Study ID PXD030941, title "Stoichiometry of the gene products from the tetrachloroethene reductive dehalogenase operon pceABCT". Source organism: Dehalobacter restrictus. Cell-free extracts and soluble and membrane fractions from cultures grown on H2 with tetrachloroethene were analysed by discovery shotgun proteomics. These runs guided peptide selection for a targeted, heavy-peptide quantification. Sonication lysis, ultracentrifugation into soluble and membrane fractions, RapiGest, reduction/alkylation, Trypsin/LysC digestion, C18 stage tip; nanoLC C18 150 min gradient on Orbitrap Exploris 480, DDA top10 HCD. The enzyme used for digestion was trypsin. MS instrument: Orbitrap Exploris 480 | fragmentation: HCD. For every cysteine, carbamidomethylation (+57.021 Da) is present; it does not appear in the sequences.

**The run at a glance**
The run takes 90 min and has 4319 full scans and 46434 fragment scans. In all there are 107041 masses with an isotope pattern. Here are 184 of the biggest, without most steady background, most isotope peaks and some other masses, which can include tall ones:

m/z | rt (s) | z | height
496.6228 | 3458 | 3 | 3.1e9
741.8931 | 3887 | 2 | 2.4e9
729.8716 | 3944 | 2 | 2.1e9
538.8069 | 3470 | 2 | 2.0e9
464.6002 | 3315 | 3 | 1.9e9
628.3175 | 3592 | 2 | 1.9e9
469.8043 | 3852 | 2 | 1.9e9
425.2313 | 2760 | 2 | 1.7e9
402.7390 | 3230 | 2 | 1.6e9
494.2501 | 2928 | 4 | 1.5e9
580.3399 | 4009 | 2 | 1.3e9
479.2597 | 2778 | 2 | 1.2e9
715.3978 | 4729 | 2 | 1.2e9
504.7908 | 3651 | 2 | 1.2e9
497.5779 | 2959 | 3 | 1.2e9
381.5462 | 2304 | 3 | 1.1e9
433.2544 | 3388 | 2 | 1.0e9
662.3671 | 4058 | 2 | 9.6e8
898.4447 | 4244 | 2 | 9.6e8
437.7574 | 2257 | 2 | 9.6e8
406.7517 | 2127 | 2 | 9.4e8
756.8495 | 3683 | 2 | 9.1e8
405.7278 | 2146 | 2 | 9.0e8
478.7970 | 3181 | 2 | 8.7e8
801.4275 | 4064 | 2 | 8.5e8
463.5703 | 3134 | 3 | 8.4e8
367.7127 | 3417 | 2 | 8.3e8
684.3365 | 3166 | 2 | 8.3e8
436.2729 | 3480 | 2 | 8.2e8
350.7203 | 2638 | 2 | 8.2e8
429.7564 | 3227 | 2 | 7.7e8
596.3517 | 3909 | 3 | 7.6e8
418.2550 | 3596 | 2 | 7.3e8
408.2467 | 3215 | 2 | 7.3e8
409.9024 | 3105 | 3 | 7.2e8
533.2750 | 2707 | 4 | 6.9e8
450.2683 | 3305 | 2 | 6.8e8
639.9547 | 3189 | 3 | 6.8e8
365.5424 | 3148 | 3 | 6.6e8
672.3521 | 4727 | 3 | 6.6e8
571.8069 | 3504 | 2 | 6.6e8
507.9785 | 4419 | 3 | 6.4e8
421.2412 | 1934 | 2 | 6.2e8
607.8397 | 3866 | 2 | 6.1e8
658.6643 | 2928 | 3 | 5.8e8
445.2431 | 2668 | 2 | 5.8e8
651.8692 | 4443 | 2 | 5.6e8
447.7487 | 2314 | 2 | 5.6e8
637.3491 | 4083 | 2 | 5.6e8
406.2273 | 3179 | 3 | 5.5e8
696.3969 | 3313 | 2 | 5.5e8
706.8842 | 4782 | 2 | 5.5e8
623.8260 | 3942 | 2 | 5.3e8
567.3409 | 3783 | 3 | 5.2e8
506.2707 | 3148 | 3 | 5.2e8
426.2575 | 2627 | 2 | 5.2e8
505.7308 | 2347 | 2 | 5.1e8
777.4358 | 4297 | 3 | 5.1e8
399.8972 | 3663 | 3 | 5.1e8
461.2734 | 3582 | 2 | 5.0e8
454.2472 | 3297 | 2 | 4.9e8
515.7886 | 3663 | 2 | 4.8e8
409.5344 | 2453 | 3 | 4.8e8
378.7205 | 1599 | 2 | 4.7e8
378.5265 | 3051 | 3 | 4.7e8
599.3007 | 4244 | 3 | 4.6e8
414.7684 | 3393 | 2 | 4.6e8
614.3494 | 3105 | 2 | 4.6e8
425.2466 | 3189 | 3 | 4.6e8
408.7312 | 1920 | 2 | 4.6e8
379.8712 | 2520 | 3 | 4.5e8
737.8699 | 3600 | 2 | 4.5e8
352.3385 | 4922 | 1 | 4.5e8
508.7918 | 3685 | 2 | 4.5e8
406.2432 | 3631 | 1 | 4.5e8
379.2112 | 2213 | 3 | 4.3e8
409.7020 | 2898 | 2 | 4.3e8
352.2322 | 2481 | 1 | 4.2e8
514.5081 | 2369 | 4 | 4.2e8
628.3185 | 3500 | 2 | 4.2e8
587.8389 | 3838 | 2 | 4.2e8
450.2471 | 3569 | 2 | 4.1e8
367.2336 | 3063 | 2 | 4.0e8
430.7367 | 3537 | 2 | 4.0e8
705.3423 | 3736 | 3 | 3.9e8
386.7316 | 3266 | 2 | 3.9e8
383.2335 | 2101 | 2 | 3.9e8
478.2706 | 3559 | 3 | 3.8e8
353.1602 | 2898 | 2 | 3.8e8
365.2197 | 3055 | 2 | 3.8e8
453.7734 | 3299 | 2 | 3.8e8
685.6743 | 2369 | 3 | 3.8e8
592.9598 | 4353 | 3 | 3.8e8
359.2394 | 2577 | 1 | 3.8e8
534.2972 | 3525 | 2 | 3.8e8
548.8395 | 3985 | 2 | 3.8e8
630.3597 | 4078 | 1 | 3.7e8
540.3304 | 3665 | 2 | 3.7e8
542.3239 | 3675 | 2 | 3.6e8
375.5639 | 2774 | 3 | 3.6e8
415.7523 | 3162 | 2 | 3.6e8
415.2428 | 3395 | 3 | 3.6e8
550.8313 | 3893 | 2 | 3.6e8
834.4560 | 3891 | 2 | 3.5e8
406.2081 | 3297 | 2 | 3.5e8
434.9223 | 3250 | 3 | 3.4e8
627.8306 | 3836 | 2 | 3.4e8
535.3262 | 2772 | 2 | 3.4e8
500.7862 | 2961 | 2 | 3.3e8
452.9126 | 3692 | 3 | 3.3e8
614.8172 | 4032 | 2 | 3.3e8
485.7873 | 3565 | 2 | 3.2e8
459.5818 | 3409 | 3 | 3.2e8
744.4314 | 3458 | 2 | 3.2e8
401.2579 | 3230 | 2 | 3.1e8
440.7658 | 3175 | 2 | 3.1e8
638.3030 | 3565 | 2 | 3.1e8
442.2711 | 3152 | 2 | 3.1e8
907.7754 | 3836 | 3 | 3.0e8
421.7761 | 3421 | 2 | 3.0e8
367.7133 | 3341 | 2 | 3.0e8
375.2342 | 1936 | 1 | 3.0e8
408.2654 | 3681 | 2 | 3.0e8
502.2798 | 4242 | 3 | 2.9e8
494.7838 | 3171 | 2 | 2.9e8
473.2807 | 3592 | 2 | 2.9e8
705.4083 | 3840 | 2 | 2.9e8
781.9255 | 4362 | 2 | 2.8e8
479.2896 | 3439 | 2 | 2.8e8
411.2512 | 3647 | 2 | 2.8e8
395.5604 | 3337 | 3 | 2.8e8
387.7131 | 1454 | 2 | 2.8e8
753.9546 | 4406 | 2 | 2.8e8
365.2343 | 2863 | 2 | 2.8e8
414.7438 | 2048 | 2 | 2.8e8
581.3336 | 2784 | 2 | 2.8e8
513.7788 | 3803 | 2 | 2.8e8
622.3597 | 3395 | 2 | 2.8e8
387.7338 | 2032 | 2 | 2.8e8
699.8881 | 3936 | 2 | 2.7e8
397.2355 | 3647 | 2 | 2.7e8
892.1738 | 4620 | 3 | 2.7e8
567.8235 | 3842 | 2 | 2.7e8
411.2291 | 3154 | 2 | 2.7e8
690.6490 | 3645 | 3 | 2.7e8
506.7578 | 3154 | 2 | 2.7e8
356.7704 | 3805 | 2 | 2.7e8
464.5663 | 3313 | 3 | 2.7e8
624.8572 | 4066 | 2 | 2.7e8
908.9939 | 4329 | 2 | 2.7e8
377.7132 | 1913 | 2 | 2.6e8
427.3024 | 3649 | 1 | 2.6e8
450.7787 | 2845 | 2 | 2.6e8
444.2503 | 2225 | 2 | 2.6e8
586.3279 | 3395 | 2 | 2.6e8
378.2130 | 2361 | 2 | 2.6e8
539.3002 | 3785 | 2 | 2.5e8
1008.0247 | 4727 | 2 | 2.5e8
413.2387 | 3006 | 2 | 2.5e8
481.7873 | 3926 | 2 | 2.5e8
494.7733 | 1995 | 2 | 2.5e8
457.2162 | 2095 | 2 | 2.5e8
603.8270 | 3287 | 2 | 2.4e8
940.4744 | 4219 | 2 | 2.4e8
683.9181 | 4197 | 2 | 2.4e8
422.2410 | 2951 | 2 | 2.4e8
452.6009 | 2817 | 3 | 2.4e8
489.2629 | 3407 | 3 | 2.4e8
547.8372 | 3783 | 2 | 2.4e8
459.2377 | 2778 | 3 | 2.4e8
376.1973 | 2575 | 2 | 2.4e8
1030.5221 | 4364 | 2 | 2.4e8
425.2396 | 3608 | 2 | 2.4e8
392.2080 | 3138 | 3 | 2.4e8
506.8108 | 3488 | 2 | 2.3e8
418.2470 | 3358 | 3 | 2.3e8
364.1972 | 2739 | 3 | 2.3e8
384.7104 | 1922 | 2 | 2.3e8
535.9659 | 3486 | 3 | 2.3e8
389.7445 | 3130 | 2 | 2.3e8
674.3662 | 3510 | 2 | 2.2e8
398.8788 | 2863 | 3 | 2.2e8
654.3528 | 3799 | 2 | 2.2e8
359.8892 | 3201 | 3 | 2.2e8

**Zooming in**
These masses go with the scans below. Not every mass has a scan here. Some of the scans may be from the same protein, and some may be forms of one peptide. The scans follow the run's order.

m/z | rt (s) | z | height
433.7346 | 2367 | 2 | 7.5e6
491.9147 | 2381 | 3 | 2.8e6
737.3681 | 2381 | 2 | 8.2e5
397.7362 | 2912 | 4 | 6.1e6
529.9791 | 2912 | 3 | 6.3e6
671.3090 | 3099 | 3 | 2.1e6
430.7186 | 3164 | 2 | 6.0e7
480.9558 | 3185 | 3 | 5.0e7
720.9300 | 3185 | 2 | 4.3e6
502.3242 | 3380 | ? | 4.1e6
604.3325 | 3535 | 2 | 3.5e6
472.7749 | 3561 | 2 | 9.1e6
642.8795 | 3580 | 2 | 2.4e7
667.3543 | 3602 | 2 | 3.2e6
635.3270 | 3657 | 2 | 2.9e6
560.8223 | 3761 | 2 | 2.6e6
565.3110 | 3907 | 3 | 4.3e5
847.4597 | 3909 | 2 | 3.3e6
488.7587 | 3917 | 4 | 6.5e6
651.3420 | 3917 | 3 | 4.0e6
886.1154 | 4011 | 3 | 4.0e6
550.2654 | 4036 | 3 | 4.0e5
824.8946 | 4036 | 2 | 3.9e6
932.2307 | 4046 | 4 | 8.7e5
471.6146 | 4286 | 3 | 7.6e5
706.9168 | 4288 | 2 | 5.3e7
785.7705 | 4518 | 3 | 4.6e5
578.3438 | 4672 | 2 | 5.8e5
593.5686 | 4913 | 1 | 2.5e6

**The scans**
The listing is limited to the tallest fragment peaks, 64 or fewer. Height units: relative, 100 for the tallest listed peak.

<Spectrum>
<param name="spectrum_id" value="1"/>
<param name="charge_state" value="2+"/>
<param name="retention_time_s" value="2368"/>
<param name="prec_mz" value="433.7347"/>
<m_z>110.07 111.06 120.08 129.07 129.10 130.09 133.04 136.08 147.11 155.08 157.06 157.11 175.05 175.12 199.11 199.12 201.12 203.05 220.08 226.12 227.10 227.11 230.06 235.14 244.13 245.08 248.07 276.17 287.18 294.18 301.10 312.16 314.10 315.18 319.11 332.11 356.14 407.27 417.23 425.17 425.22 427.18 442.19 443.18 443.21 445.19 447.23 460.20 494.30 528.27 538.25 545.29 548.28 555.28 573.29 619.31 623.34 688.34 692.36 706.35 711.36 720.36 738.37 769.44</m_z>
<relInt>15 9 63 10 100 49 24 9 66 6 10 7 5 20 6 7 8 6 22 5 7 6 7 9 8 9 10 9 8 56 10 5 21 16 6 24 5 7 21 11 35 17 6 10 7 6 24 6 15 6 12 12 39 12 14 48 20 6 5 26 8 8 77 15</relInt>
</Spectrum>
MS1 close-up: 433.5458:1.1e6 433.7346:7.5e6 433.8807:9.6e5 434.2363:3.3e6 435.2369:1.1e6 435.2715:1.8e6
Shortlist:
#1 KDESIFK	secure, 99%
From: 7,8-dihydroneopterin aldolase (folB, A0A857DGJ2)
Ions assigned: y1 at 147.11 | y2 at 294.18 | y3 at 407.27 | y4 at 494.30 | y5 at 623.34 | y6 at 738.37 | b2 at 244.13 | b4 at 460.20 | b5 at 573.29 | b6 at 720.36 | y1-H2O at 129.10 | y1-NH3 at 130.09 | y2-H2O at 276.17 | b2-H2O at 226.12 | b2-NH3 at 227.10 | b3-NH3 at 356.14 | b4-H2O at 442.19 | b4-NH3 at 443.18 | b5-H2O at 555.28 | a5 at 545.29 | a6 at 692.36 | prec-NH3^2 at 425.22 | internal SI at 201.12 | internal DE at 245.08 | internal DES-H2O at 314.10 | internal DES at 332.11 | internal DESI at 445.19 | imm. F at 120.08

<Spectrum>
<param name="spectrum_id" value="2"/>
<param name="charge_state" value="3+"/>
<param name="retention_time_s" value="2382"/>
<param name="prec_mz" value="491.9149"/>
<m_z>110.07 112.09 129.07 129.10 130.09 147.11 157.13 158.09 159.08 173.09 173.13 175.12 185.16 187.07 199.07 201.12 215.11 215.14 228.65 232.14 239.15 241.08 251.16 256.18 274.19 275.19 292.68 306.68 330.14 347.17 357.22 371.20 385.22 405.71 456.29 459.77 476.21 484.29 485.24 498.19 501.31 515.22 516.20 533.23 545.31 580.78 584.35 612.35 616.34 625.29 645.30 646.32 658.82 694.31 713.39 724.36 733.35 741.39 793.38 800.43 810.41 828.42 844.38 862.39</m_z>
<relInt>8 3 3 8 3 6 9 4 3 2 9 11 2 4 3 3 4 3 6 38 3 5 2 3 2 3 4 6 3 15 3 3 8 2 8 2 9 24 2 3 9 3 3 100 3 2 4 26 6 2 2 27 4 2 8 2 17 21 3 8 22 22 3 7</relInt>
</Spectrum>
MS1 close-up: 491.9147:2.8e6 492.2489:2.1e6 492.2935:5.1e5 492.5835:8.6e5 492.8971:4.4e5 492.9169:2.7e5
Shortlist:
#1 VREVQESLGEDGR	secure, 99%
From: Phosphoglucosamine mutase (glmM, A0A857DJG1)
Ions assigned: y1 at 175.12 | y2 at 232.14 | y3 at 347.17 | y4 at 476.21 | y5 at 533.23 | y6 at 646.32 | y7 at 733.35 | y8 at 862.39 | b2 at 256.18 | b3 at 385.22 | b4 at 484.29 | b5 at 612.35 | b5^2 at 306.68 | b6 at 741.39 | b6^2 at 371.20 | b7 at 828.42 | y1-NH3 at 158.09 | y2-NH3 at 215.11 | y3-NH3 at 330.14 | y5-H2O at 515.22 | y5-NH3 at 516.20 | y8-H2O at 844.38 | b2-NH3 at 239.15 | b6-NH3 at 724.36 | b7-H2O at 810.41 | b7-H2O^2 at 405.71 | a3 at 357.22 | a4 at 456.29 | a5 at 584.35 | a6 at 713.39 | a7 at 800.43 | internal GE-CO at 159.08 | internal SL-CO at 173.13 | internal GE at 187.07 | internal SL at 201.12 | imm. R-NH3 at 112.09

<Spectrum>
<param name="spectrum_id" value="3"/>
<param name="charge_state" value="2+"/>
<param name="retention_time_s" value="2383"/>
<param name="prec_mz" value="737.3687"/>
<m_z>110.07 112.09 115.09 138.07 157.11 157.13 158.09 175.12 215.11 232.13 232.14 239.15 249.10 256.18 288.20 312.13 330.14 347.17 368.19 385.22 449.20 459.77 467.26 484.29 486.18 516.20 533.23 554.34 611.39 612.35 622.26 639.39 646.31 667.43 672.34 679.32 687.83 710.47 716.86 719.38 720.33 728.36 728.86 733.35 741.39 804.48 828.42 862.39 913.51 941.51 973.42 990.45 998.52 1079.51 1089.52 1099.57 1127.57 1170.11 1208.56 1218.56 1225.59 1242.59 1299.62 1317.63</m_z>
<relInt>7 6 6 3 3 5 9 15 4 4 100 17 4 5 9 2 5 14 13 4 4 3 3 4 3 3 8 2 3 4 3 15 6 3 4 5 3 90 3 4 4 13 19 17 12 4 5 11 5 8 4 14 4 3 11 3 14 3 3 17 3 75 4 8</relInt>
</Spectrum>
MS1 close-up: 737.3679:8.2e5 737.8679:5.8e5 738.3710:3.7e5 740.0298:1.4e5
Same neutral mass as scan 2, at another charge and at about the same time. The peaks in common include scan 2's b7, y1, y2, y3, y5, y6, y7 and y8.
Shortlist:
#1 VREVQESLGEDGR	secure, 99%
From: Phosphoglucosamine mutase (glmM, A0A857DJG1)
Ions assigned: y1 at 175.12 | y2 at 232.14 | y3 at 347.17 | y5 at 533.23 | y6 at 646.31 | y7 at 733.35 | y8 at 862.39 | y9 at 990.45 | y10 at 1089.52 | y11 at 1218.56 | y12^2 at 687.83 | b2 at 256.18 | b3 at 385.22 | b4 at 484.29 | b5 at 612.35 | b6 at 741.39 | b7 at 828.42 | b8 at 941.51 | b9 at 998.52 | b10 at 1127.57 | b11 at 1242.59 | b12 at 1299.62 | y1-H2O at 157.11 | y1-NH3 at 158.09 | y2-NH3 at 215.11 | y3-NH3 at 330.14 | y5-NH3 at 516.20 | y9-NH3 at 973.42 | y12-NH3^2 at 679.32 | b2-NH3 at 239.15 | b3-NH3 at 368.19 | b4-NH3 at 467.26 | a8 at 913.51 | a10 at 1099.57 | prec-H2O^2 at 728.36 | prec-NH3^2 at 728.86 | imm. R-NH3 at 112.09

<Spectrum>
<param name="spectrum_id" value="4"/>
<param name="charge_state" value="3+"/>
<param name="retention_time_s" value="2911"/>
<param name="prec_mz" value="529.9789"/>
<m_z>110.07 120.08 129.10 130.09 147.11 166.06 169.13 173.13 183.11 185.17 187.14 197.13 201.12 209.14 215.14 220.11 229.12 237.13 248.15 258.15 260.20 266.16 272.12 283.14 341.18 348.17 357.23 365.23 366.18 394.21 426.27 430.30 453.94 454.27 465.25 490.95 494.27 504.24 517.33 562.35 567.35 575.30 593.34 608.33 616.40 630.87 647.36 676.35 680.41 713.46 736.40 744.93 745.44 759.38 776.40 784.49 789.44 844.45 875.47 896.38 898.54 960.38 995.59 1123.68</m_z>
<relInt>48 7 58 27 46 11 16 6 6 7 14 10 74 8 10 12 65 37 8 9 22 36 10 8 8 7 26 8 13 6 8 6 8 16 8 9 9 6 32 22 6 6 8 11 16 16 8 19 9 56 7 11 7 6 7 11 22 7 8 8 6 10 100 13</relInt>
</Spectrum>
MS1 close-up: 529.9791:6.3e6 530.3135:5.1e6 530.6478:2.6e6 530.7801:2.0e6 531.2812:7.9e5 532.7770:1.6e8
Shortlist:
#1 VEVHKPNAPVSGILK	secure, 99%
From: 7,8-dihydroneopterin aldolase (folB, A0A857DGJ2)
Ions assigned: y1 at 147.11 | y2 at 260.20 | y3^2 at 187.14 | y4 at 430.30 | y5 at 517.33 | y6 at 616.40 | y7 at 713.46 | y7^2 at 357.23 | y8 at 784.49 | y9 at 898.54 | y10 at 995.59 | y11 at 1123.68 | y11^2 at 562.35 | y12^2 at 630.87 | y13^2 at 680.41 | y13^3 at 453.94 | y14^2 at 744.93 | b2 at 229.12 | b4 at 465.25 | b5 at 593.34 | b8 at 875.47 | b12^2 at 608.33 | y1-H2O at 129.10 | y1-NH3 at 130.09 | b7-NH3^2 at 394.21 | a2 at 201.12 | internal PV-CO at 169.13 | internal PV at 197.13 | internal VH-CO at 209.14 | internal VH at 237.13 | internal SGI at 258.15 | internal HK at 266.16 | internal PNA at 283.14 | internal PVSG at 341.18 | internal EVH-H2O at 348.17 | internal VHK at 365.23 | internal EVH at 366.18 | internal PVSGI at 454.27 | internal EVHK at 494.27 | internal PVSGIL at 567.35 | imm. H at 110.07

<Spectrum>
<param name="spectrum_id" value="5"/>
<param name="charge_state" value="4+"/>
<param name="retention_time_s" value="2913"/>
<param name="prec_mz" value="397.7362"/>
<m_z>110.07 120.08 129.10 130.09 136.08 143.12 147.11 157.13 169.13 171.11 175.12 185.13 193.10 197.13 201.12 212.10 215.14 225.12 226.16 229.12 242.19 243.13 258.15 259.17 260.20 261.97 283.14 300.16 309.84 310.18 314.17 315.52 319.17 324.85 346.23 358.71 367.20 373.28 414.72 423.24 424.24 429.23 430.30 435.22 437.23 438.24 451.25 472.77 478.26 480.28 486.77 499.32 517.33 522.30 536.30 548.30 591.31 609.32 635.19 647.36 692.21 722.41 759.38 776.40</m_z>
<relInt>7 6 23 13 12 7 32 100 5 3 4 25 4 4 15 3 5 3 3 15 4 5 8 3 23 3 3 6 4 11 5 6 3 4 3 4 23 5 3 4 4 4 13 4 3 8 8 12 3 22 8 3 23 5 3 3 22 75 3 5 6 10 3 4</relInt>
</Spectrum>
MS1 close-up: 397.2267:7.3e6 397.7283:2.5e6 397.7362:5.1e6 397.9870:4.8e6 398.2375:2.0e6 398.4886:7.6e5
Same neutral mass as scan 4, at another charge and at about the same time. The peaks in common include scan 4's b2, y1, y2, y4 and y5.
Shortlist:
#1 VEVHKPNAPVSGILK	secure, 99%
From: 7,8-dihydroneopterin aldolase (folB, A0A857DGJ2)
Ions assigned: y1 at 147.11 | y2 at 260.20 | y3 at 373.28 | y4 at 430.30 | y5 at 517.33 | y5^2 at 259.17 | b2 at 229.12 | b8^2 at 438.24 | b9^2 at 486.77 | b9^3 at 324.85 | b10^2 at 536.30 | y1-H2O at 129.10 | y1-NH3 at 130.09 | y2-H2O at 242.19 | y5-H2O at 499.32 | b3-H2O at 310.18 | b8-H2O^2 at 429.23 | b9-NH3^2 at 478.26 | a2 at 201.12 | internal SGI at 258.15 | internal PNA at 283.14 | imm. H at 110.07

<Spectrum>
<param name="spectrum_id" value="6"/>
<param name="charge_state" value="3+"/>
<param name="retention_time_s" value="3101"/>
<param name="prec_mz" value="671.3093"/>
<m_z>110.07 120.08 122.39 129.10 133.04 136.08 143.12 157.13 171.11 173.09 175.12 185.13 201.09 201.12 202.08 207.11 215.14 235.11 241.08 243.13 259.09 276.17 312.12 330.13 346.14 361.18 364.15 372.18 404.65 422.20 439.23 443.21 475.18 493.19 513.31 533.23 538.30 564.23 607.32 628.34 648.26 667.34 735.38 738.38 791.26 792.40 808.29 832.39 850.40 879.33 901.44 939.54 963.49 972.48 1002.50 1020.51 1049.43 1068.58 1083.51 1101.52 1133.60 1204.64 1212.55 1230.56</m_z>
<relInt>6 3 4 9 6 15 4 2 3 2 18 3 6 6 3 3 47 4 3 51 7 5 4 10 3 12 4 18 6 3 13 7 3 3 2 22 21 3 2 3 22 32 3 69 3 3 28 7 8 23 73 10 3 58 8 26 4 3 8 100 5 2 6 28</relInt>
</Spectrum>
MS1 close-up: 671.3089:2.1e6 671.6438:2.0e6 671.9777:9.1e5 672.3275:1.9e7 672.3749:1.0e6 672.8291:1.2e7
Shortlist:
#1 EVLQHGADLGLACDGDADR	secure, 98%
From: Phosphoglucosamine mutase (glmM, A0A857DJG1)
Ions assigned: y1 at 175.12 | y3 at 361.18 | y5 at 533.23 | y6 at 648.26 | y7 at 808.29 | y7^2 at 404.65 | y8 at 879.33 | y10 at 1049.43 | b5 at 607.32 | b7 at 735.38 | b8 at 850.40 | b9 at 963.49 | b10 at 1020.51 | b11 at 1133.60 | b12 at 1204.64 | y7-NH3 at 791.26 | b8-H2O at 832.39 | b10-H2O at 1002.50 | a2 at 201.12 | imm. H at 110.07 | imm. C(cam) at 133.04

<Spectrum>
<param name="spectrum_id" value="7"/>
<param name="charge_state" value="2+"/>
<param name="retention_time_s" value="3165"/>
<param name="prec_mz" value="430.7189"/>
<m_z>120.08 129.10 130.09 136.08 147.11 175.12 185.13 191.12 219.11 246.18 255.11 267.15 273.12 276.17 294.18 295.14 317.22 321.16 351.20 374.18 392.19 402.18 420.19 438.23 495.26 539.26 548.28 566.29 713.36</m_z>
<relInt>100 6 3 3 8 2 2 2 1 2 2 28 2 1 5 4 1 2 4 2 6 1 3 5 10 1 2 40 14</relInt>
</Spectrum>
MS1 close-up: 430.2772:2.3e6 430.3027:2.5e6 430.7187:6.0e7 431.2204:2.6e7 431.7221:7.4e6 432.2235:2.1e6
Shortlist:
#1 FFAGSGFK	secure, 99%
From: Phosphoglucosamine mutase (glmM, A0A857DJG1)
Ions assigned: y1 at 147.11 | y2 at 294.18 | y3 at 351.20 | y4 at 438.23 | y5 at 495.26 | y6 at 566.29 | y7 at 713.36 | b2 at 295.14 | y1-H2O at 129.10 | y1-NH3 at 130.09 | y2-H2O at 276.17 | y6-H2O at 548.28 | a2 at 267.15 | internal FA-CO at 191.12 | internal FA at 219.11 | internal AGSG at 273.12 | imm. F at 120.08

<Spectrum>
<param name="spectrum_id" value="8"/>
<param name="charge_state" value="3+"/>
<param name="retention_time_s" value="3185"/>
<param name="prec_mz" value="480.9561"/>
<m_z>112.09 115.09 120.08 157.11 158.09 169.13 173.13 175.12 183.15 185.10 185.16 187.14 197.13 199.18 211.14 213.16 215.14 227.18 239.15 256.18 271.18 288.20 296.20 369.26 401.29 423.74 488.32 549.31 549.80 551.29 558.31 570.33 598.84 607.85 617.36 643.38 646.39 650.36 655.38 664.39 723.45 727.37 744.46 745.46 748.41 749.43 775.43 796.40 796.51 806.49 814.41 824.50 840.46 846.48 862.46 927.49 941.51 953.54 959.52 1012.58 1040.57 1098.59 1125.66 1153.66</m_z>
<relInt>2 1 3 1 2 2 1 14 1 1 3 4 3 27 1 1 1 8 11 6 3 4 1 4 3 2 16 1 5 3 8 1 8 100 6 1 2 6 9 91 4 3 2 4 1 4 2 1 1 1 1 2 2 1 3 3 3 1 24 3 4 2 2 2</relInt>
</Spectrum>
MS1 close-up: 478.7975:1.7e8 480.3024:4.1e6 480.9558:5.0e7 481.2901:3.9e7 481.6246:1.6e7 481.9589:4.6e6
Shortlist:
#1 ILVRPSGTESLIR	secure, 99%
From: Phosphoglucosamine mutase (glmM, A0A857DJG1)
Ions assigned: y1 at 175.12 | y2 at 288.20 | y3 at 401.29 | y4 at 488.32 | y5 at 617.36 | y7 at 775.43 | y8 at 862.46 | y9 at 959.52 | y10^2 at 558.31 | y11^2 at 607.85 | y12^2 at 664.39 | b2 at 227.18 | b7 at 723.45 | b8 at 824.50 | b9 at 953.54 | b10 at 1040.57 | b11 at 1153.66 | y1-H2O at 157.11 | y1-NH3 at 158.09 | y2-NH3 at 271.18 | y9-H2O at 941.51 | y10-NH3 at 1098.59 | y10-H2O^2 at 549.31 | y10-NH3^2 at 549.80 | y11-H2O^2 at 598.84 | y12-H2O^2 at 655.38 | b8-H2O at 806.49 | a2 at 199.18 | a8 at 796.51 | a10 at 1012.58 | a11 at 1125.66 | internal LV-CO at 185.16 | internal LV at 213.16 | internal VR at 256.18 | internal LVR at 369.26 | imm. R-NH3 at 112.09

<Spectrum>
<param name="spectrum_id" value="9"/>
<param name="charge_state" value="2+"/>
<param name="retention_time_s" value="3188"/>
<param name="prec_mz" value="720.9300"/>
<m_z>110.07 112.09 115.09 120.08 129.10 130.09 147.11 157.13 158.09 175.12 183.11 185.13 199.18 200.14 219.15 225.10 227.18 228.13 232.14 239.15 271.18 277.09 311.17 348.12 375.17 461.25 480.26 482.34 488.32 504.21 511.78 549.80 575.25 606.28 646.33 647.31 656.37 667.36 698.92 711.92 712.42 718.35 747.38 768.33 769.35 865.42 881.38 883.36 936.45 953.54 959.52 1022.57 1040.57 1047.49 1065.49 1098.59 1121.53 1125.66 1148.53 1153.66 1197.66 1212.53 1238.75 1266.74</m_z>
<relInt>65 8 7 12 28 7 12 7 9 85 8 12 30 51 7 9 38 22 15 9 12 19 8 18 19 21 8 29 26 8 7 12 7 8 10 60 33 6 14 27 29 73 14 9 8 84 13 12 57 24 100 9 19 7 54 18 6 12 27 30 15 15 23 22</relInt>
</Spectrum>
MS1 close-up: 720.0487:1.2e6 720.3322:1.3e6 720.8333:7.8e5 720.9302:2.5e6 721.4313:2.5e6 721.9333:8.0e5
The same neutral mass as scan 8, at another charge and at about the same time. Shared peaks include scan 8's b2, b9, b10, b11, y1, y4 and y9.
Shortlist:
#1 ILVRPSGTESLIR	secure, 99%
From: Phosphoglucosamine mutase (glmM, A0A857DJG1)
Ions assigned: y1 at 175.12 | y4 at 488.32 | y9 at 959.52 | y9^2 at 480.26 | b2 at 227.18 | b4 at 482.34 | b9 at 953.54 | b10 at 1040.57 | b11 at 1153.66 | b12 at 1266.74 | y1-NH3 at 158.09 | y2-NH3 at 271.18 | y10-NH3 at 1098.59 | y10-NH3^2 at 549.80 | y11-NH3 at 1197.66 | b10-H2O at 1022.57 | b10-H2O^2 at 511.78 | a2 at 199.18 | a11 at 1125.66 | a12 at 1238.75 | prec-H2O^2 at 711.92 | prec-NH3^2 at 712.42 | imm. R-NH3 at 112.09

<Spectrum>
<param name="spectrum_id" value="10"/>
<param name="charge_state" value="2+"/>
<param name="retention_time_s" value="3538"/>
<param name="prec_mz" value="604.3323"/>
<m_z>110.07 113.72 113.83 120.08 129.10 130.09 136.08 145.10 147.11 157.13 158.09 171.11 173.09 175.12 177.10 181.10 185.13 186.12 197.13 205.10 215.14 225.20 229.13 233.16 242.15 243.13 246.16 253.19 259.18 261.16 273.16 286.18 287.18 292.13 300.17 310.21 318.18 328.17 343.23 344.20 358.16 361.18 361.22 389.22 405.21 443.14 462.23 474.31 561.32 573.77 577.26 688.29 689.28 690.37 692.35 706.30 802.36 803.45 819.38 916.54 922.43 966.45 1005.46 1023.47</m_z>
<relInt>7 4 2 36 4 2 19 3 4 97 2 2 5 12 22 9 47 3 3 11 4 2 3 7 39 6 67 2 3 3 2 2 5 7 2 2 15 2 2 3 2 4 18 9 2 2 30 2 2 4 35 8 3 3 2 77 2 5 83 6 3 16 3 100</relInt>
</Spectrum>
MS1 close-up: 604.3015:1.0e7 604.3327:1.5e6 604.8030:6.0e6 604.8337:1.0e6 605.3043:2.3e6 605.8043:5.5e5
Shortlist:
#1 YQLIETLAEK	probable, 90%
From: 7,8-dihydroneopterin aldolase (folB, A0A857DGJ2)
Ions assigned: y1 at 147.11 | y5 at 561.32 | y6 at 690.37 | y7 at 803.45 | y8 at 916.54 | b2 at 292.13 | b3 at 405.21 | y1-H2O at 129.10 | y1-NH3 at 130.09 | imm. Y at 136.08

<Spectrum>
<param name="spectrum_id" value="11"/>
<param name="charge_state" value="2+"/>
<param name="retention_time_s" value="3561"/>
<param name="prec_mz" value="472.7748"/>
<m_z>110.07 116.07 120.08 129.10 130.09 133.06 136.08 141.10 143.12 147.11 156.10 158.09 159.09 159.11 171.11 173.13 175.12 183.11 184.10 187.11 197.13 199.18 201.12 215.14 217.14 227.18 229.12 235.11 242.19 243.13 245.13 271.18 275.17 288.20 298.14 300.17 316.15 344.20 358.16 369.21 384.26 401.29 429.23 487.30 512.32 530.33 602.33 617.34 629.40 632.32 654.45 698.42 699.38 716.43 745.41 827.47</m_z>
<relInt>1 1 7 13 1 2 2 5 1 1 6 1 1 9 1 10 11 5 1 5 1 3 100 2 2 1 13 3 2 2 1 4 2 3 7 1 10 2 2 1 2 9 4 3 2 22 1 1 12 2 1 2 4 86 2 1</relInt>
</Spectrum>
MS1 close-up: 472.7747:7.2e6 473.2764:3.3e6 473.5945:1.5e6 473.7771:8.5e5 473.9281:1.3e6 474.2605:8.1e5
Shortlist:
#1 DISVEIIR	probable, 95%
From: 7,8-dihydroneopterin aldolase (folB, A0A857DGJ2)
Ions assigned: y1 at 175.12 | y2 at 288.20 | y3 at 401.29 | y4 at 530.33 | y5 at 629.40 | y6 at 716.43 | b2 at 229.12 | b3 at 316.15 | y1-NH3 at 158.09 | y2-NH3 at 271.18 | y3-NH3 at 384.26 | y4-H2O at 512.32 | y6-H2O at 698.42 | b3-H2O at 298.14 | a2 at 201.12 | internal SV-CO at 159.11 | internal SV at 187.11 | internal II-CO at 199.18 | internal EI-CO at 215.14 | internal II at 227.18 | internal EI at 243.13 | internal ISVE at 429.23

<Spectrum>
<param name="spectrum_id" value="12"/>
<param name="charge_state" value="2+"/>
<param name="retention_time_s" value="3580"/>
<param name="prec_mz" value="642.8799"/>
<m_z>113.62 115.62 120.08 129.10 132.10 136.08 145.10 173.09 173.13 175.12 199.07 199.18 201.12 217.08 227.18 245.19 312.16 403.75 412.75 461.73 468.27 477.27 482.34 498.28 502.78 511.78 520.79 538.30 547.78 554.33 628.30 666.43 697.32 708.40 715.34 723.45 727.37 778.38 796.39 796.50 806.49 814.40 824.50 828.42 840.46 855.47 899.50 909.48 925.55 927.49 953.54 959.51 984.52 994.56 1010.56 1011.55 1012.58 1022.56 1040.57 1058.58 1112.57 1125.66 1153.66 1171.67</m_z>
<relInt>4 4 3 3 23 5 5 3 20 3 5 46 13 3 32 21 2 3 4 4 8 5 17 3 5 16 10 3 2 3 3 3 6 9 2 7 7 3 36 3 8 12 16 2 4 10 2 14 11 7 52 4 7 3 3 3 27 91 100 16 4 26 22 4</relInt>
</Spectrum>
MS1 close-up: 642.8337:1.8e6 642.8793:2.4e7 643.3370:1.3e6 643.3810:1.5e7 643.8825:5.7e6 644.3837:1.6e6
Compared with scan 9, the neutral mass is about 156.10 Da lighter. Shared peaks include that scan's b2, b4, b9, b10 and b11.
Shortlist:
#1 ILVRPSGTESLI	secure, 99%
From: Phosphoglucosamine mutase (glmM, A0A857DJG1)
Ions assigned: y1 at 132.10 | y2 at 245.19 | y9 at 959.51 | y10 at 1058.58 | y11 at 1171.67 | b2 at 227.18 | b4 at 482.34 | b6 at 666.43 | b7 at 723.45 | b8 at 824.50 | b8^2 at 412.75 | b9 at 953.54 | b9^2 at 477.27 | b10 at 1040.57 | b10^2 at 520.79 | b11 at 1153.66 | b8-H2O at 806.49 | b8-H2O^2 at 403.75 | b9-H2O^2 at 468.27 | b10-H2O at 1022.56 | b10-H2O^2 at 511.78 | a2 at 199.18 | a8 at 796.50 | a9 at 925.55 | a10 at 1012.58 | a11 at 1125.66 | internal SL-CO at 173.13 | internal ES-H2O at 199.07 | internal SL at 201.12 | internal ES at 217.08

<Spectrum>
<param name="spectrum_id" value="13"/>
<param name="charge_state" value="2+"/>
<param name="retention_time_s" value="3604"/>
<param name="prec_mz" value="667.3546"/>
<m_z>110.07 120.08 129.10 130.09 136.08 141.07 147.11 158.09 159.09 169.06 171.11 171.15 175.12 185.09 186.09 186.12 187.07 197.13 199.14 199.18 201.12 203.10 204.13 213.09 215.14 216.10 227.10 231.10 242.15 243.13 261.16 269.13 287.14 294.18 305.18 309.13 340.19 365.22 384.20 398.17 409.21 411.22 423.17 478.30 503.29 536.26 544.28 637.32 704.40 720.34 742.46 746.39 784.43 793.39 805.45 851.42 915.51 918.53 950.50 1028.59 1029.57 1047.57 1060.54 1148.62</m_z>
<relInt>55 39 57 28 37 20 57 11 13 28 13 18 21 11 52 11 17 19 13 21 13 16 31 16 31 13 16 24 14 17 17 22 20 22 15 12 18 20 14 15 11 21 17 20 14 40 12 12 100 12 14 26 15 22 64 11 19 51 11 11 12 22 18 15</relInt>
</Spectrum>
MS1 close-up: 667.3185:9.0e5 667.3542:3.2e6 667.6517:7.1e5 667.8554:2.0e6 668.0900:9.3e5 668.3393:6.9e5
Shortlist:
#1 ANTELTPELAFK	secure, 99%
From: Phosphoglucosamine mutase (glmM, A0A857DJG1)
Ions assigned: y1 at 147.11 | y2 at 294.18 | y3 at 365.22 | y4 at 478.30 | y6 at 704.40 | y7 at 805.45 | y8 at 918.53 | y9 at 1047.57 | y10 at 1148.62 | b2 at 186.09 | b3 at 287.14 | y1-H2O at 129.10 | y1-NH3 at 130.09 | y9-H2O at 1029.57 | b2-NH3 at 169.06 | b3-H2O at 269.13 | b4-H2O at 398.17 | a2 at 158.09 | internal LT-H2O at 197.13 | internal TE-CO at 203.10 | internal TE-H2O at 213.09 | internal LT at 215.14 | internal NT at 216.10 | internal PE at 227.10 | internal TE at 231.10 | internal EL at 243.13 | internal PEL at 340.19 | internal PELA at 411.22 | imm. F at 120.08

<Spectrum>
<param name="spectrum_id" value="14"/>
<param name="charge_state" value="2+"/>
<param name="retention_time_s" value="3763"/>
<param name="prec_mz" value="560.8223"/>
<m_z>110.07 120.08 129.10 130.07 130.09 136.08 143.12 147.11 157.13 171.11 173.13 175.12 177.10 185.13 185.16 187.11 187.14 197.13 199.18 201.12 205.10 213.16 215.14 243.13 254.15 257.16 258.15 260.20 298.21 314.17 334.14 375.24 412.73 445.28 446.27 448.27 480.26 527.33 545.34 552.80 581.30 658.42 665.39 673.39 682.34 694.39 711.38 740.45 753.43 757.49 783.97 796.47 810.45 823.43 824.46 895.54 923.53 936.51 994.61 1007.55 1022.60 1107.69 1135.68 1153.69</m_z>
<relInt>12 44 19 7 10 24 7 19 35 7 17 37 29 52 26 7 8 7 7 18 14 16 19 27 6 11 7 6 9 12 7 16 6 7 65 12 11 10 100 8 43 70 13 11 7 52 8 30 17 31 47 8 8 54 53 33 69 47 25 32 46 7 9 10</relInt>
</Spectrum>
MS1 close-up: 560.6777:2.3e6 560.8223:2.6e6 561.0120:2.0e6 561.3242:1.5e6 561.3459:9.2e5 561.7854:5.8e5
Shortlist:
#1 IALEITTGFR	secure, 99%
From: 7,8-dihydroneopterin aldolase (folB, A0A857DGJ2)
Ions assigned: y1 at 175.12 | y4 at 480.26 | y5 at 581.30 | y6 at 694.39 | y7 at 823.43 | y8 at 936.51 | y9 at 1007.55 | b2 at 185.13 | b3 at 298.21 | a2 at 157.13 | internal ALE at 314.17 | imm. F at 120.08
Probable co-eluting peptide: LSGLRPEAVVIVATVR/3 at m/z 560.68, with b2 at 201.12 | b3 at 258.15 | y3 at 375.24 | y4 at 446.27 | b5 at 527.33 | y5 at 545.34 | y6 at 658.42 | b7 at 753.43 | y7 at 757.49 | b8 at 824.46 | b9 at 923.53 | b10 at 1022.60 | b11 at 1135.68 | y11 at 1153.69

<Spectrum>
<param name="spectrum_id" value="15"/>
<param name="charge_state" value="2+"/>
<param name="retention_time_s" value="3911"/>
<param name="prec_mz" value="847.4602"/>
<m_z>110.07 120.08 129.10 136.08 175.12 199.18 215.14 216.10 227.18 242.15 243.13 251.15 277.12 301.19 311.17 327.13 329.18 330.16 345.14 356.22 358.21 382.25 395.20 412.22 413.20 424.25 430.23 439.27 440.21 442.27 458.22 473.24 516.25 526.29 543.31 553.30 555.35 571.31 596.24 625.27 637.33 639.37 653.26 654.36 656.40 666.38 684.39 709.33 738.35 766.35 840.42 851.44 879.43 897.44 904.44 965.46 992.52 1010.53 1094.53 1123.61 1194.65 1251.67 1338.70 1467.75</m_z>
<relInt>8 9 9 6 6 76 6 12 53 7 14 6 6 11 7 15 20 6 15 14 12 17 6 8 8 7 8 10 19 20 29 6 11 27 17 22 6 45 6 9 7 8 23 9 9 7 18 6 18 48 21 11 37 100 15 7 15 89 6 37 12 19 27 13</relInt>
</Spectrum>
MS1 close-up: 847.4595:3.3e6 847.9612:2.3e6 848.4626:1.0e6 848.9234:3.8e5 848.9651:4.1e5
Shortlist:
#1 LLESGAILGGEQSGHLI	secure, 99%
From: Phosphoglucosamine mutase (glmM, A0A857DJG1)
Ions assigned: y3 at 382.25 | y4 at 439.27 | y5 at 526.29 | y6 at 654.36 | y8 at 840.42 | y9 at 897.44 | y10 at 1010.53 | y11 at 1123.61 | y12 at 1194.65 | y13 at 1251.67 | y14 at 1338.70 | y15 at 1467.75 | b2 at 227.18 | b3 at 356.22 | b6 at 571.31 | b7 at 684.39 | y6-NH3 at 637.33 | y9-H2O at 879.43 | y9-H2O^2 at 440.21 | y10-H2O at 992.52 | b6-H2O at 553.30 | b7-H2O at 666.38 | a2 at 199.18 | a6 at 543.31 | a7 at 656.40 | internal LE-CO at 215.14 | internal QS at 216.10 | internal GAI at 242.15 | internal LE at 243.13 | internal HL at 251.15 | internal EQS-H2O at 327.13 | internal SGAI at 329.18 | internal LES at 330.16 | internal EQS at 345.14 | internal SGHL at 395.20 | imm. H at 110.07

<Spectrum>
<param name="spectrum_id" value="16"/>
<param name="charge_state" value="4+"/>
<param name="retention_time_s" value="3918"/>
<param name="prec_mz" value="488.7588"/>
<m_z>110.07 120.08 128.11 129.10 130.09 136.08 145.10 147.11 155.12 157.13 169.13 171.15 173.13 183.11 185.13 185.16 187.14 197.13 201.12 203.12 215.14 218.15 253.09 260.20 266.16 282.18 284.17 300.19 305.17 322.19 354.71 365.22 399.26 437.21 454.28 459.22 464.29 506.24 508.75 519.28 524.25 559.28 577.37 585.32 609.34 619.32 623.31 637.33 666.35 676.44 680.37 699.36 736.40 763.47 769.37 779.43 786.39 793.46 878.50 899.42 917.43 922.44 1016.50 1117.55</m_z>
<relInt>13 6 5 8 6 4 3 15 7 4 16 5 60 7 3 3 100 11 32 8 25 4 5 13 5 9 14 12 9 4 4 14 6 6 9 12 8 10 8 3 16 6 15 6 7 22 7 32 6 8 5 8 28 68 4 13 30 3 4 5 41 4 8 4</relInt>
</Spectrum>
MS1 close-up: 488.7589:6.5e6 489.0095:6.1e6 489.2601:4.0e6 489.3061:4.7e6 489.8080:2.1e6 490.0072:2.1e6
Shortlist:
#1 LAHDSLVVTVMSNMGLHK	secure, 99%
From: Phosphoglucosamine mutase (glmM, A0A857DJG1)
Ions assigned: y1 at 147.11 | y2 at 284.17 | y4 at 454.28 | y5 at 585.32 | y6 at 699.36 | y7 at 786.39 | y8 at 917.43 | y8^2 at 459.22 | y9 at 1016.50 | y9^2 at 508.75 | y10 at 1117.55 | y10^2 at 559.28 | b2 at 185.13 | b3 at 322.19 | b4 at 437.21 | b5 at 524.25 | b6 at 637.33 | b7 at 736.40 | y1-H2O at 129.10 | y1-NH3 at 130.09 | y2-H2O at 266.16 | y7-NH3 at 769.37 | y8-H2O at 899.42 | b5-H2O at 506.24 | b6-H2O at 619.32 | a2 at 157.13 | a6 at 609.34 | internal SLV-H2O at 282.18 | internal SLV at 300.19 | internal SLVV at 399.26 | imm. H at 110.07
Probable co-eluting peptide: TLSVLVFAK/2 at m/z 489.31, with b2 at 215.14 | y2 at 218.15 | y3 at 365.22 | y4 at 464.29 | y5 at 577.37 | y6 at 676.44 | y7 at 763.47

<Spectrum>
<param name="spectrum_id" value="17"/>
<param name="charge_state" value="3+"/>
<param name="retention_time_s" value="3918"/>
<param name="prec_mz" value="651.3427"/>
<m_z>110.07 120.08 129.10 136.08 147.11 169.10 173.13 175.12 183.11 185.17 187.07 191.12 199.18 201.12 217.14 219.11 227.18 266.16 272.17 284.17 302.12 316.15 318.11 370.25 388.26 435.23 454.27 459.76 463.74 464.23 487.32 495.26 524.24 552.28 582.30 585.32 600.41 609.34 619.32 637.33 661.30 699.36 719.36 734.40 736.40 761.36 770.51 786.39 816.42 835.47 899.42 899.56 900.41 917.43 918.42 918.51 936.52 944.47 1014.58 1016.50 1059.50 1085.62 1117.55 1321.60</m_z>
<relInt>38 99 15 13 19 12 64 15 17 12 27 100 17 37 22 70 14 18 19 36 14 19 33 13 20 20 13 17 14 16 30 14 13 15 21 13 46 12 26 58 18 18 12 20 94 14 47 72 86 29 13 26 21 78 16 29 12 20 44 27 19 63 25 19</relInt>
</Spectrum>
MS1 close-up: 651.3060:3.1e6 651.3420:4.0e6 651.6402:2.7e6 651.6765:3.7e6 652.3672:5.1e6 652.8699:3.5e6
Same neutral mass as scan 16, in a different charge state and at about the same time. The peaks in common include scan 16's y2, y4, y5, y6, y7, y8, y9 and y10.
Shortlist:
#1 LAHDSLVVTVMSNMGLHK	secure, 99%
From: Phosphoglucosamine mutase (glmM, A0A857DJG1)
Ions assigned: y1 at 147.11 | y2 at 284.17 | y4 at 454.27 | y5 at 585.32 | y6 at 699.36 | y7 at 786.39 | y8 at 917.43 | y9 at 1016.50 | y10 at 1117.55 | b4^2 at 219.11 | b5 at 524.24 | b6 at 637.33 | b7 at 736.40 | b8 at 835.47 | b9 at 936.52 | y1-H2O at 129.10 | y2-H2O at 266.16 | y8-H2O at 899.42 | y8-NH3 at 900.41 | b6-H2O at 619.32 | b9-H2O at 918.51 | b9-H2O^2 at 459.76 | a6 at 609.34 | internal DSL at 316.15 | imm. H at 110.07

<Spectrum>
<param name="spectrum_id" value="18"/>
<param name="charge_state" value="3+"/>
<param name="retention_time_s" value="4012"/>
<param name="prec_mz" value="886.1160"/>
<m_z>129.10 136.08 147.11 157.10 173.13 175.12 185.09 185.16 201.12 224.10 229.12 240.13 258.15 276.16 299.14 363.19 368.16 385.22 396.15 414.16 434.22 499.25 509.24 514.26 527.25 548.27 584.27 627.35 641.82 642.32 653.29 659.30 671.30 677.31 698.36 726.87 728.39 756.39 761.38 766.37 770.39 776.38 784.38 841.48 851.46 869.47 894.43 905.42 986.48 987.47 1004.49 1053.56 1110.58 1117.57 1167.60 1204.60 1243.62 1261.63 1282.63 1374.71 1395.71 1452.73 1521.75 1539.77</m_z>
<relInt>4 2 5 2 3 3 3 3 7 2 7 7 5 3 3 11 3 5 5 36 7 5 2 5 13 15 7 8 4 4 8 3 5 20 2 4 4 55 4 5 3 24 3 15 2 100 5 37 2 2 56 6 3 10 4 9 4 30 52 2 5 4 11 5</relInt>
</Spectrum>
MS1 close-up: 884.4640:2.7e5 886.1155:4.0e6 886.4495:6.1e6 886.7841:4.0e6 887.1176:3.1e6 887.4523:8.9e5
Shortlist:
#1 RIDELELPSGGDIGSIVEVENASEK	secure, 99%
From: Phosphoglucosamine mutase (glmM, A0A857DJG1)
Ions assigned: y1 at 147.11 | y2 at 276.16 | y3 at 363.19 | y4 at 434.22 | y5 at 548.27 | y6 at 677.31 | y7 at 776.38 | y8 at 905.42 | y9 at 1004.49 | y10 at 1117.57 | y11 at 1204.60 | y12 at 1261.63 | y13 at 1374.71 | y18^2 at 894.43 | b3 at 385.22 | b4 at 514.26 | b5 at 627.35 | b6 at 756.39 | b7 at 869.47 | b9 at 1053.56 | b10 at 1110.58 | b11 at 1167.60 | b12 at 1282.63 | b12^2 at 641.82 | b13 at 1395.71 | b13^2 at 698.36 | b14 at 1452.73 | b14^2 at 726.87 | b15 at 1539.77 | b15^2 at 770.39 | y1-H2O at 129.10 | y2-H2O at 258.15 | y6-H2O at 659.30 | y9-H2O at 986.48 | y9-NH3 at 987.47 | y12-H2O at 1243.62 | b7-H2O at 851.46 | b15-H2O at 1521.75 | b15-H2O^2 at 761.38 | a6 at 728.39 | a7 at 841.48 | internal PS-CO at 157.10 | internal SI-CO at 173.13 | internal PS at 185.09 | internal SI at 201.12 | internal ID at 229.12 | internal PSGG at 299.14 | internal PSGGD at 414.16 | internal PSGGDI at 527.25 | b12^2 13C at 642.32

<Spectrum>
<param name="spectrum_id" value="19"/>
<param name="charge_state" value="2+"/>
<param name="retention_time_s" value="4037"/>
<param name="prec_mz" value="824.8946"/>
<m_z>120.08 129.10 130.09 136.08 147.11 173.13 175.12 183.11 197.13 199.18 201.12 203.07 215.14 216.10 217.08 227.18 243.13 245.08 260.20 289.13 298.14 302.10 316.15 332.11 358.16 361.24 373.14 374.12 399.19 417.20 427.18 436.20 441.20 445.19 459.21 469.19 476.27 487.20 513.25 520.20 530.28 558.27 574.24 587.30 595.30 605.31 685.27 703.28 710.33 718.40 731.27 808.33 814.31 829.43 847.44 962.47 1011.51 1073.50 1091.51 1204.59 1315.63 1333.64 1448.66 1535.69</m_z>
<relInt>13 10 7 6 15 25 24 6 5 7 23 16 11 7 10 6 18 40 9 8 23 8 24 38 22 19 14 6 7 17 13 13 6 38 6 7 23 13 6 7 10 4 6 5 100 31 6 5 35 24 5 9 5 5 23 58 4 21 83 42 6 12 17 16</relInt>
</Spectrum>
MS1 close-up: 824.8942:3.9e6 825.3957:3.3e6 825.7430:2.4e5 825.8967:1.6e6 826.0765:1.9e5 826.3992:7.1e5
Shortlist:
#1 LSDELEDEIEDTLK	secure, 99%
From: Phosphoglucosamine mutase (glmM, A0A857DJG1)
Ions assigned: y1 at 147.11 | y2 at 260.20 | y3 at 361.24 | y4 at 476.27 | y5 at 605.31 | y6 at 718.40 | y7 at 847.44 | y8 at 962.47 | y9 at 1091.51 | y10 at 1204.59 | y11 at 1333.64 | y12 at 1448.66 | y13 at 1535.69 | b2 at 201.12 | b3 at 316.15 | b4 at 445.19 | b5 at 558.27 | y1-H2O at 129.10 | y1-NH3 at 130.09 | y5-H2O at 587.30 | y7-H2O at 829.43 | y9-H2O at 1073.50 | y11-H2O at 1315.63 | b2-H2O at 183.11 | b3-H2O at 298.14 | b4-H2O at 427.18 | a2 at 173.13 | a4 at 417.20 | a5 at 530.28 | internal TL-H2O at 197.13 | internal SD at 203.07 | internal TL at 215.14 | internal DT at 217.08 | internal EL at 243.13 | internal DE at 245.08 | internal SDE at 332.11 | internal DEL at 358.16 | internal EDE at 374.12 | internal IEDT at 459.21 | internal DELE at 487.20

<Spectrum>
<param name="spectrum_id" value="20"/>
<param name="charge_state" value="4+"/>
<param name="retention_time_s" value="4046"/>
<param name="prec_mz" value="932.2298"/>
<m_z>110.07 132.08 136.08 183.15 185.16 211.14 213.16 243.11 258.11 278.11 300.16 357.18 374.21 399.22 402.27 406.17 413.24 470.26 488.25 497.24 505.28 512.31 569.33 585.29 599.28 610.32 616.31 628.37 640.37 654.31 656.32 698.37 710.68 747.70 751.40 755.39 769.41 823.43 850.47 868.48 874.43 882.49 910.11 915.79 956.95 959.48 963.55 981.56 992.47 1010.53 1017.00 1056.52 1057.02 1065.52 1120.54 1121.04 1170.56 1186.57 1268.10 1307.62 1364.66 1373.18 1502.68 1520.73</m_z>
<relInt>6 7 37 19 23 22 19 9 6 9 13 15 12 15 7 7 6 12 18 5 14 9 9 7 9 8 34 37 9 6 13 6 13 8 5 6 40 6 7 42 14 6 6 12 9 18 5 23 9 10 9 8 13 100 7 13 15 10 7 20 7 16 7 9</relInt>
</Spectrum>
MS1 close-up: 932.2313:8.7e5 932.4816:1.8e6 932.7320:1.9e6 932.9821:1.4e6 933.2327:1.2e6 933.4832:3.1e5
Shortlist:
#1 VLADLGAEVIPLYNQPDGININVHCGSTHPEALAK	secure, 99%
From: Phosphoglucosamine mutase (glmM, A0A857DJG1)
Ions assigned: y4 at 402.27 | y6 at 628.37 | y10 at 1010.53 | y11 at 1170.56 | y12 at 1307.62 | y12^2 at 654.31 | y14 at 1520.73 | y16^2 at 874.43 | y18^2 at 959.48 | y19^2 at 1017.00 | y20^2 at 1065.52 | y20^3 at 710.68 | y22^2 at 1186.57 | y23^2 at 1268.10 | y25^2 at 1373.18 | y25^3 at 915.79 | b2 at 213.16 | b4 at 399.22 | b5 at 512.31 | b6 at 569.33 | b7 at 640.37 | b8 at 769.41 | b9 at 868.48 | b10 at 981.56 | y7-H2O^2 at 374.21 | y20-H2O^2 at 1056.52 | y20-NH3^2 at 1057.02 | y21-NH3^2 at 1121.04 | y25-NH3^2 at 1364.66 | b8-H2O at 751.40 | b9-H2O at 850.47 | b10-H2O at 963.55 | a2 at 185.16 | internal IP-CO at 183.15 | internal IP at 211.14 | internal NQ at 243.11 | internal GAE at 258.11 | internal YN at 278.11 | internal LAD at 300.16 | internal ADLG at 357.18 | internal YNQ at 406.17 | internal LADL at 413.24 | internal PLYN at 488.25 | internal PDGIN at 497.24 | internal PDGINI at 610.32 | internal PLYNQ at 616.31 | imm. H at 110.07 | imm. Y at 136.08

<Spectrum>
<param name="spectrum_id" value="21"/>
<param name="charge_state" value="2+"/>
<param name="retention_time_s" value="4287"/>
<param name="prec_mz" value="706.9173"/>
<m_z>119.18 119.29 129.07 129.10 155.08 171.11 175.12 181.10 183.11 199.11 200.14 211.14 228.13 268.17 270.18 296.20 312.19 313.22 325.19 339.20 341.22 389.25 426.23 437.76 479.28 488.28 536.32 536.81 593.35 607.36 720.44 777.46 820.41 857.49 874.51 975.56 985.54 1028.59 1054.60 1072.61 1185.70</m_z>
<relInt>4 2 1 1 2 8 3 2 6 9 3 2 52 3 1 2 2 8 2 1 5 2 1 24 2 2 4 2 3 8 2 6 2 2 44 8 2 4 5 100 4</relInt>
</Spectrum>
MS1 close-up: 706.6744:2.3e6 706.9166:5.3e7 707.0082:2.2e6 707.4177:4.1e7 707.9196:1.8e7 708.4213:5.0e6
Shortlist:
#1 AGVLPTPGIAFLTR	secure, 99%
From: Phosphoglucosamine mutase (glmM, A0A857DJG1)
Ions assigned: y1 at 175.12 | y3 at 389.25 | y4 at 536.32 | y5 at 607.36 | y6 at 720.44 | y7 at 777.46 | y8 at 874.51 | y8^2 at 437.76 | y9 at 975.56 | y9^2 at 488.28 | y10 at 1072.61 | y10^2 at 536.81 | y11 at 1185.70 | y11^2 at 593.35 | b2 at 129.07 | b3 at 228.13 | b4 at 341.22 | y8-NH3 at 857.49 | y9-H2O^2 at 479.28 | y10-H2O at 1054.60 | a3 at 200.14 | a4 at 313.22 | internal PG at 155.08 | internal GI at 171.11 | internal PT-H2O at 181.10 | internal PT at 199.11 | internal LP at 211.14 | internal PGI at 268.17 | internal GVL at 270.18 | internal LPT at 312.19 | internal PGIA at 339.20

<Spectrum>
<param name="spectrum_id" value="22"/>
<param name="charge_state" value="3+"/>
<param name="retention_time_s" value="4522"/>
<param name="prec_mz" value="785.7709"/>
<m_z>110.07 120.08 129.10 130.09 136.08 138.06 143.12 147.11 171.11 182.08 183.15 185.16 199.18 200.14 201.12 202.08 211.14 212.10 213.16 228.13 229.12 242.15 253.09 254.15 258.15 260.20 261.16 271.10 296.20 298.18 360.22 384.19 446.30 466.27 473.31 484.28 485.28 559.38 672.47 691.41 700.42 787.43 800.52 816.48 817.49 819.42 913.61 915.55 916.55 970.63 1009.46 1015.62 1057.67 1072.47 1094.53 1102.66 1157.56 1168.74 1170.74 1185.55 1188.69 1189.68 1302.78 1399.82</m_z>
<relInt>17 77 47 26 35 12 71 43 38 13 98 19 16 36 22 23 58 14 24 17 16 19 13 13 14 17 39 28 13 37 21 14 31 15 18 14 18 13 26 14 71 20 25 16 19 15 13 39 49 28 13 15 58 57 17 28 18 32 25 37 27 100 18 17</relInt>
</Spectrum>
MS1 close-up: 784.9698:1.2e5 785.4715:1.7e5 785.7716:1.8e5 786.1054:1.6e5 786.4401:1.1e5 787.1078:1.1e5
Shortlist:
#1 FLEHNTTGDGLLSGLQLLSVIK	secure, 99%
From: Phosphoglucosamine mutase (glmM, A0A857DJG1)
Ions assigned: y1 at 147.11 | y2 at 260.20 | y4 at 446.30 | y5 at 559.38 | y6 at 672.47 | y7 at 800.52 | y8 at 913.61 | y9 at 970.63 | y10 at 1057.67 | y11 at 1170.74 | b2 at 261.16 | b10 at 1072.47 | b11 at 1185.55 | y1-H2O at 129.10 | y1-NH3 at 130.09 | a11 at 1157.56 | internal LSG at 258.15 | imm. H at 110.07 | imm. F at 120.08

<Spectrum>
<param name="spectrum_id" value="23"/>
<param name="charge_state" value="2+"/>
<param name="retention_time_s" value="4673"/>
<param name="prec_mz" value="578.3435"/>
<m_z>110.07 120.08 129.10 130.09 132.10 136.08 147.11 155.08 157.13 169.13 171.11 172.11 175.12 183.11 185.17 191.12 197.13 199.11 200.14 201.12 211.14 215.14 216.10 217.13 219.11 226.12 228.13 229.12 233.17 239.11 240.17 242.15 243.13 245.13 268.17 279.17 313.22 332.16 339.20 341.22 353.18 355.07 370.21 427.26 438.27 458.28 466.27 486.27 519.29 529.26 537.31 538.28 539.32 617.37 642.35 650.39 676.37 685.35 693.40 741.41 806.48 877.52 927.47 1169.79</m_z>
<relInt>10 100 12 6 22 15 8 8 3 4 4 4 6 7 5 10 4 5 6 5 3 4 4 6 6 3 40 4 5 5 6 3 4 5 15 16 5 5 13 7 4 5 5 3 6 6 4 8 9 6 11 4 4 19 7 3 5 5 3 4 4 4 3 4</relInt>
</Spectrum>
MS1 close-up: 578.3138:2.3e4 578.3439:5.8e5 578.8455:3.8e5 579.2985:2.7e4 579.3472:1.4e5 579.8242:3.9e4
Compared with scan 21, the neutral mass is about 257.15 Da lighter. Recurring here: scan 21's b3 and b4. Moved by the same mass: that scan's y3 to 132.10 (y1 here), y4 to 279.17 (y2 here), y8 to 617.37 (y6 here).
Shortlist:
#1 AGVLPTPGIAFL	secure, 99%
From: Phosphoglucosamine mutase (glmM, A0A857DJG1)
Ions assigned: y1 at 132.10 | y2 at 279.17 | y6 at 617.37 | b3 at 228.13 | b4 at 341.22 | b5 at 438.27 | b6 at 539.32 | b8 at 693.40 | b9 at 806.48 | b10 at 877.52 | a3 at 200.14 | a4 at 313.22 | internal PG at 155.08 | internal GI at 171.11 | internal AF-CO at 191.12 | internal PT at 199.11 | internal LP at 211.14 | internal AF at 219.11 | internal GIA at 242.15 | internal PGI at 268.17 | internal PGIA at 339.20 | internal PTPG at 353.18 | internal PTPGI at 466.27 | internal PGIAF at 486.27 | internal PTPGIA at 537.31 | imm. F at 120.08

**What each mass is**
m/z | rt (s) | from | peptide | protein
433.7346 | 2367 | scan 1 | KDESIFK | folB
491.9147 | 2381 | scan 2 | VREVQESLGEDGR | glmM
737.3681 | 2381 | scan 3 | VREVQESLGEDGR | glmM
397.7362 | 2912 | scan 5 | VEVHKPNAPVSGILK | folB
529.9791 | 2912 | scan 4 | VEVHKPNAPVSGILK | folB
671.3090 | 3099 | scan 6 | EVLQHGADLGLACDGDADR | glmM
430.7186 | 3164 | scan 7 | FFAGSGFK | glmM
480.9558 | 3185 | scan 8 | ILVRPSGTESLIR | glmM
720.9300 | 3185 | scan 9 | ILVRPSGTESLIR | glmM
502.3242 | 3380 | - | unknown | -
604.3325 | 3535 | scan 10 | YQLIETLAEK | folB
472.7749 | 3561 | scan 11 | DISVEIIR | folB
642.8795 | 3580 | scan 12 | ILVRPSGTESLI | glmM
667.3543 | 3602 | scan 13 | ANTELTPELAFK | glmM
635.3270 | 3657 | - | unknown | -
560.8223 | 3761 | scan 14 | IALEITTGFR | folB
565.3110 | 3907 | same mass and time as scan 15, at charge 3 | LLESGAILGGEQSGHLI | glmM
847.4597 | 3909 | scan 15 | LLESGAILGGEQSGHLI | glmM
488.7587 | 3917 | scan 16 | LAHDSLVVTVMSNMGLHK | glmM
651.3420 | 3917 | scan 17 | LAHDSLVVTVMSNMGLHK | glmM
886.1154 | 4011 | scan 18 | RIDELELPSGGDIGSIVEVENASEK | glmM
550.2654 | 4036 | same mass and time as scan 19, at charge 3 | LSDELEDEIEDTLK | glmM
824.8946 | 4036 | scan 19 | LSDELEDEIEDTLK | glmM
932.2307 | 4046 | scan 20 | VLADLGAEVIPLYNQPDGININVHCGSTHPEALAK | glmM
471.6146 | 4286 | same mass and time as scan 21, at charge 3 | AGVLPTPGIAFLTR | glmM
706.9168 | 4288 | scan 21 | AGVLPTPGIAFLTR | glmM
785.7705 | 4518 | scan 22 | FLEHNTTGDGLLSGLQLLSVIK | glmM
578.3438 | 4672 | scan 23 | AGVLPTPGIAFL | glmM
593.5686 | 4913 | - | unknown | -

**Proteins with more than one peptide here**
- Scans 1, 4, 5, 10, 11 and 14: 5 peptides of 7,8-dihydroneopterin aldolase (folB, A0A857DGJ2). These scans cover residues 71-90, 96-118 and 121-127 of its 131 residues.
- Scans 2, 3, 6, 7, 8, 9, 12, 13, 15, 16, 17, 18, 19, 20, 21, 22 and 23: 14 peptides of Phosphoglucosamine mutase (glmM, A0A857DJG1). These scans cover residues 14-25, 74-87, 111-157, 190-243, 273-290, 313-351 and 392-417 of its 448 residues.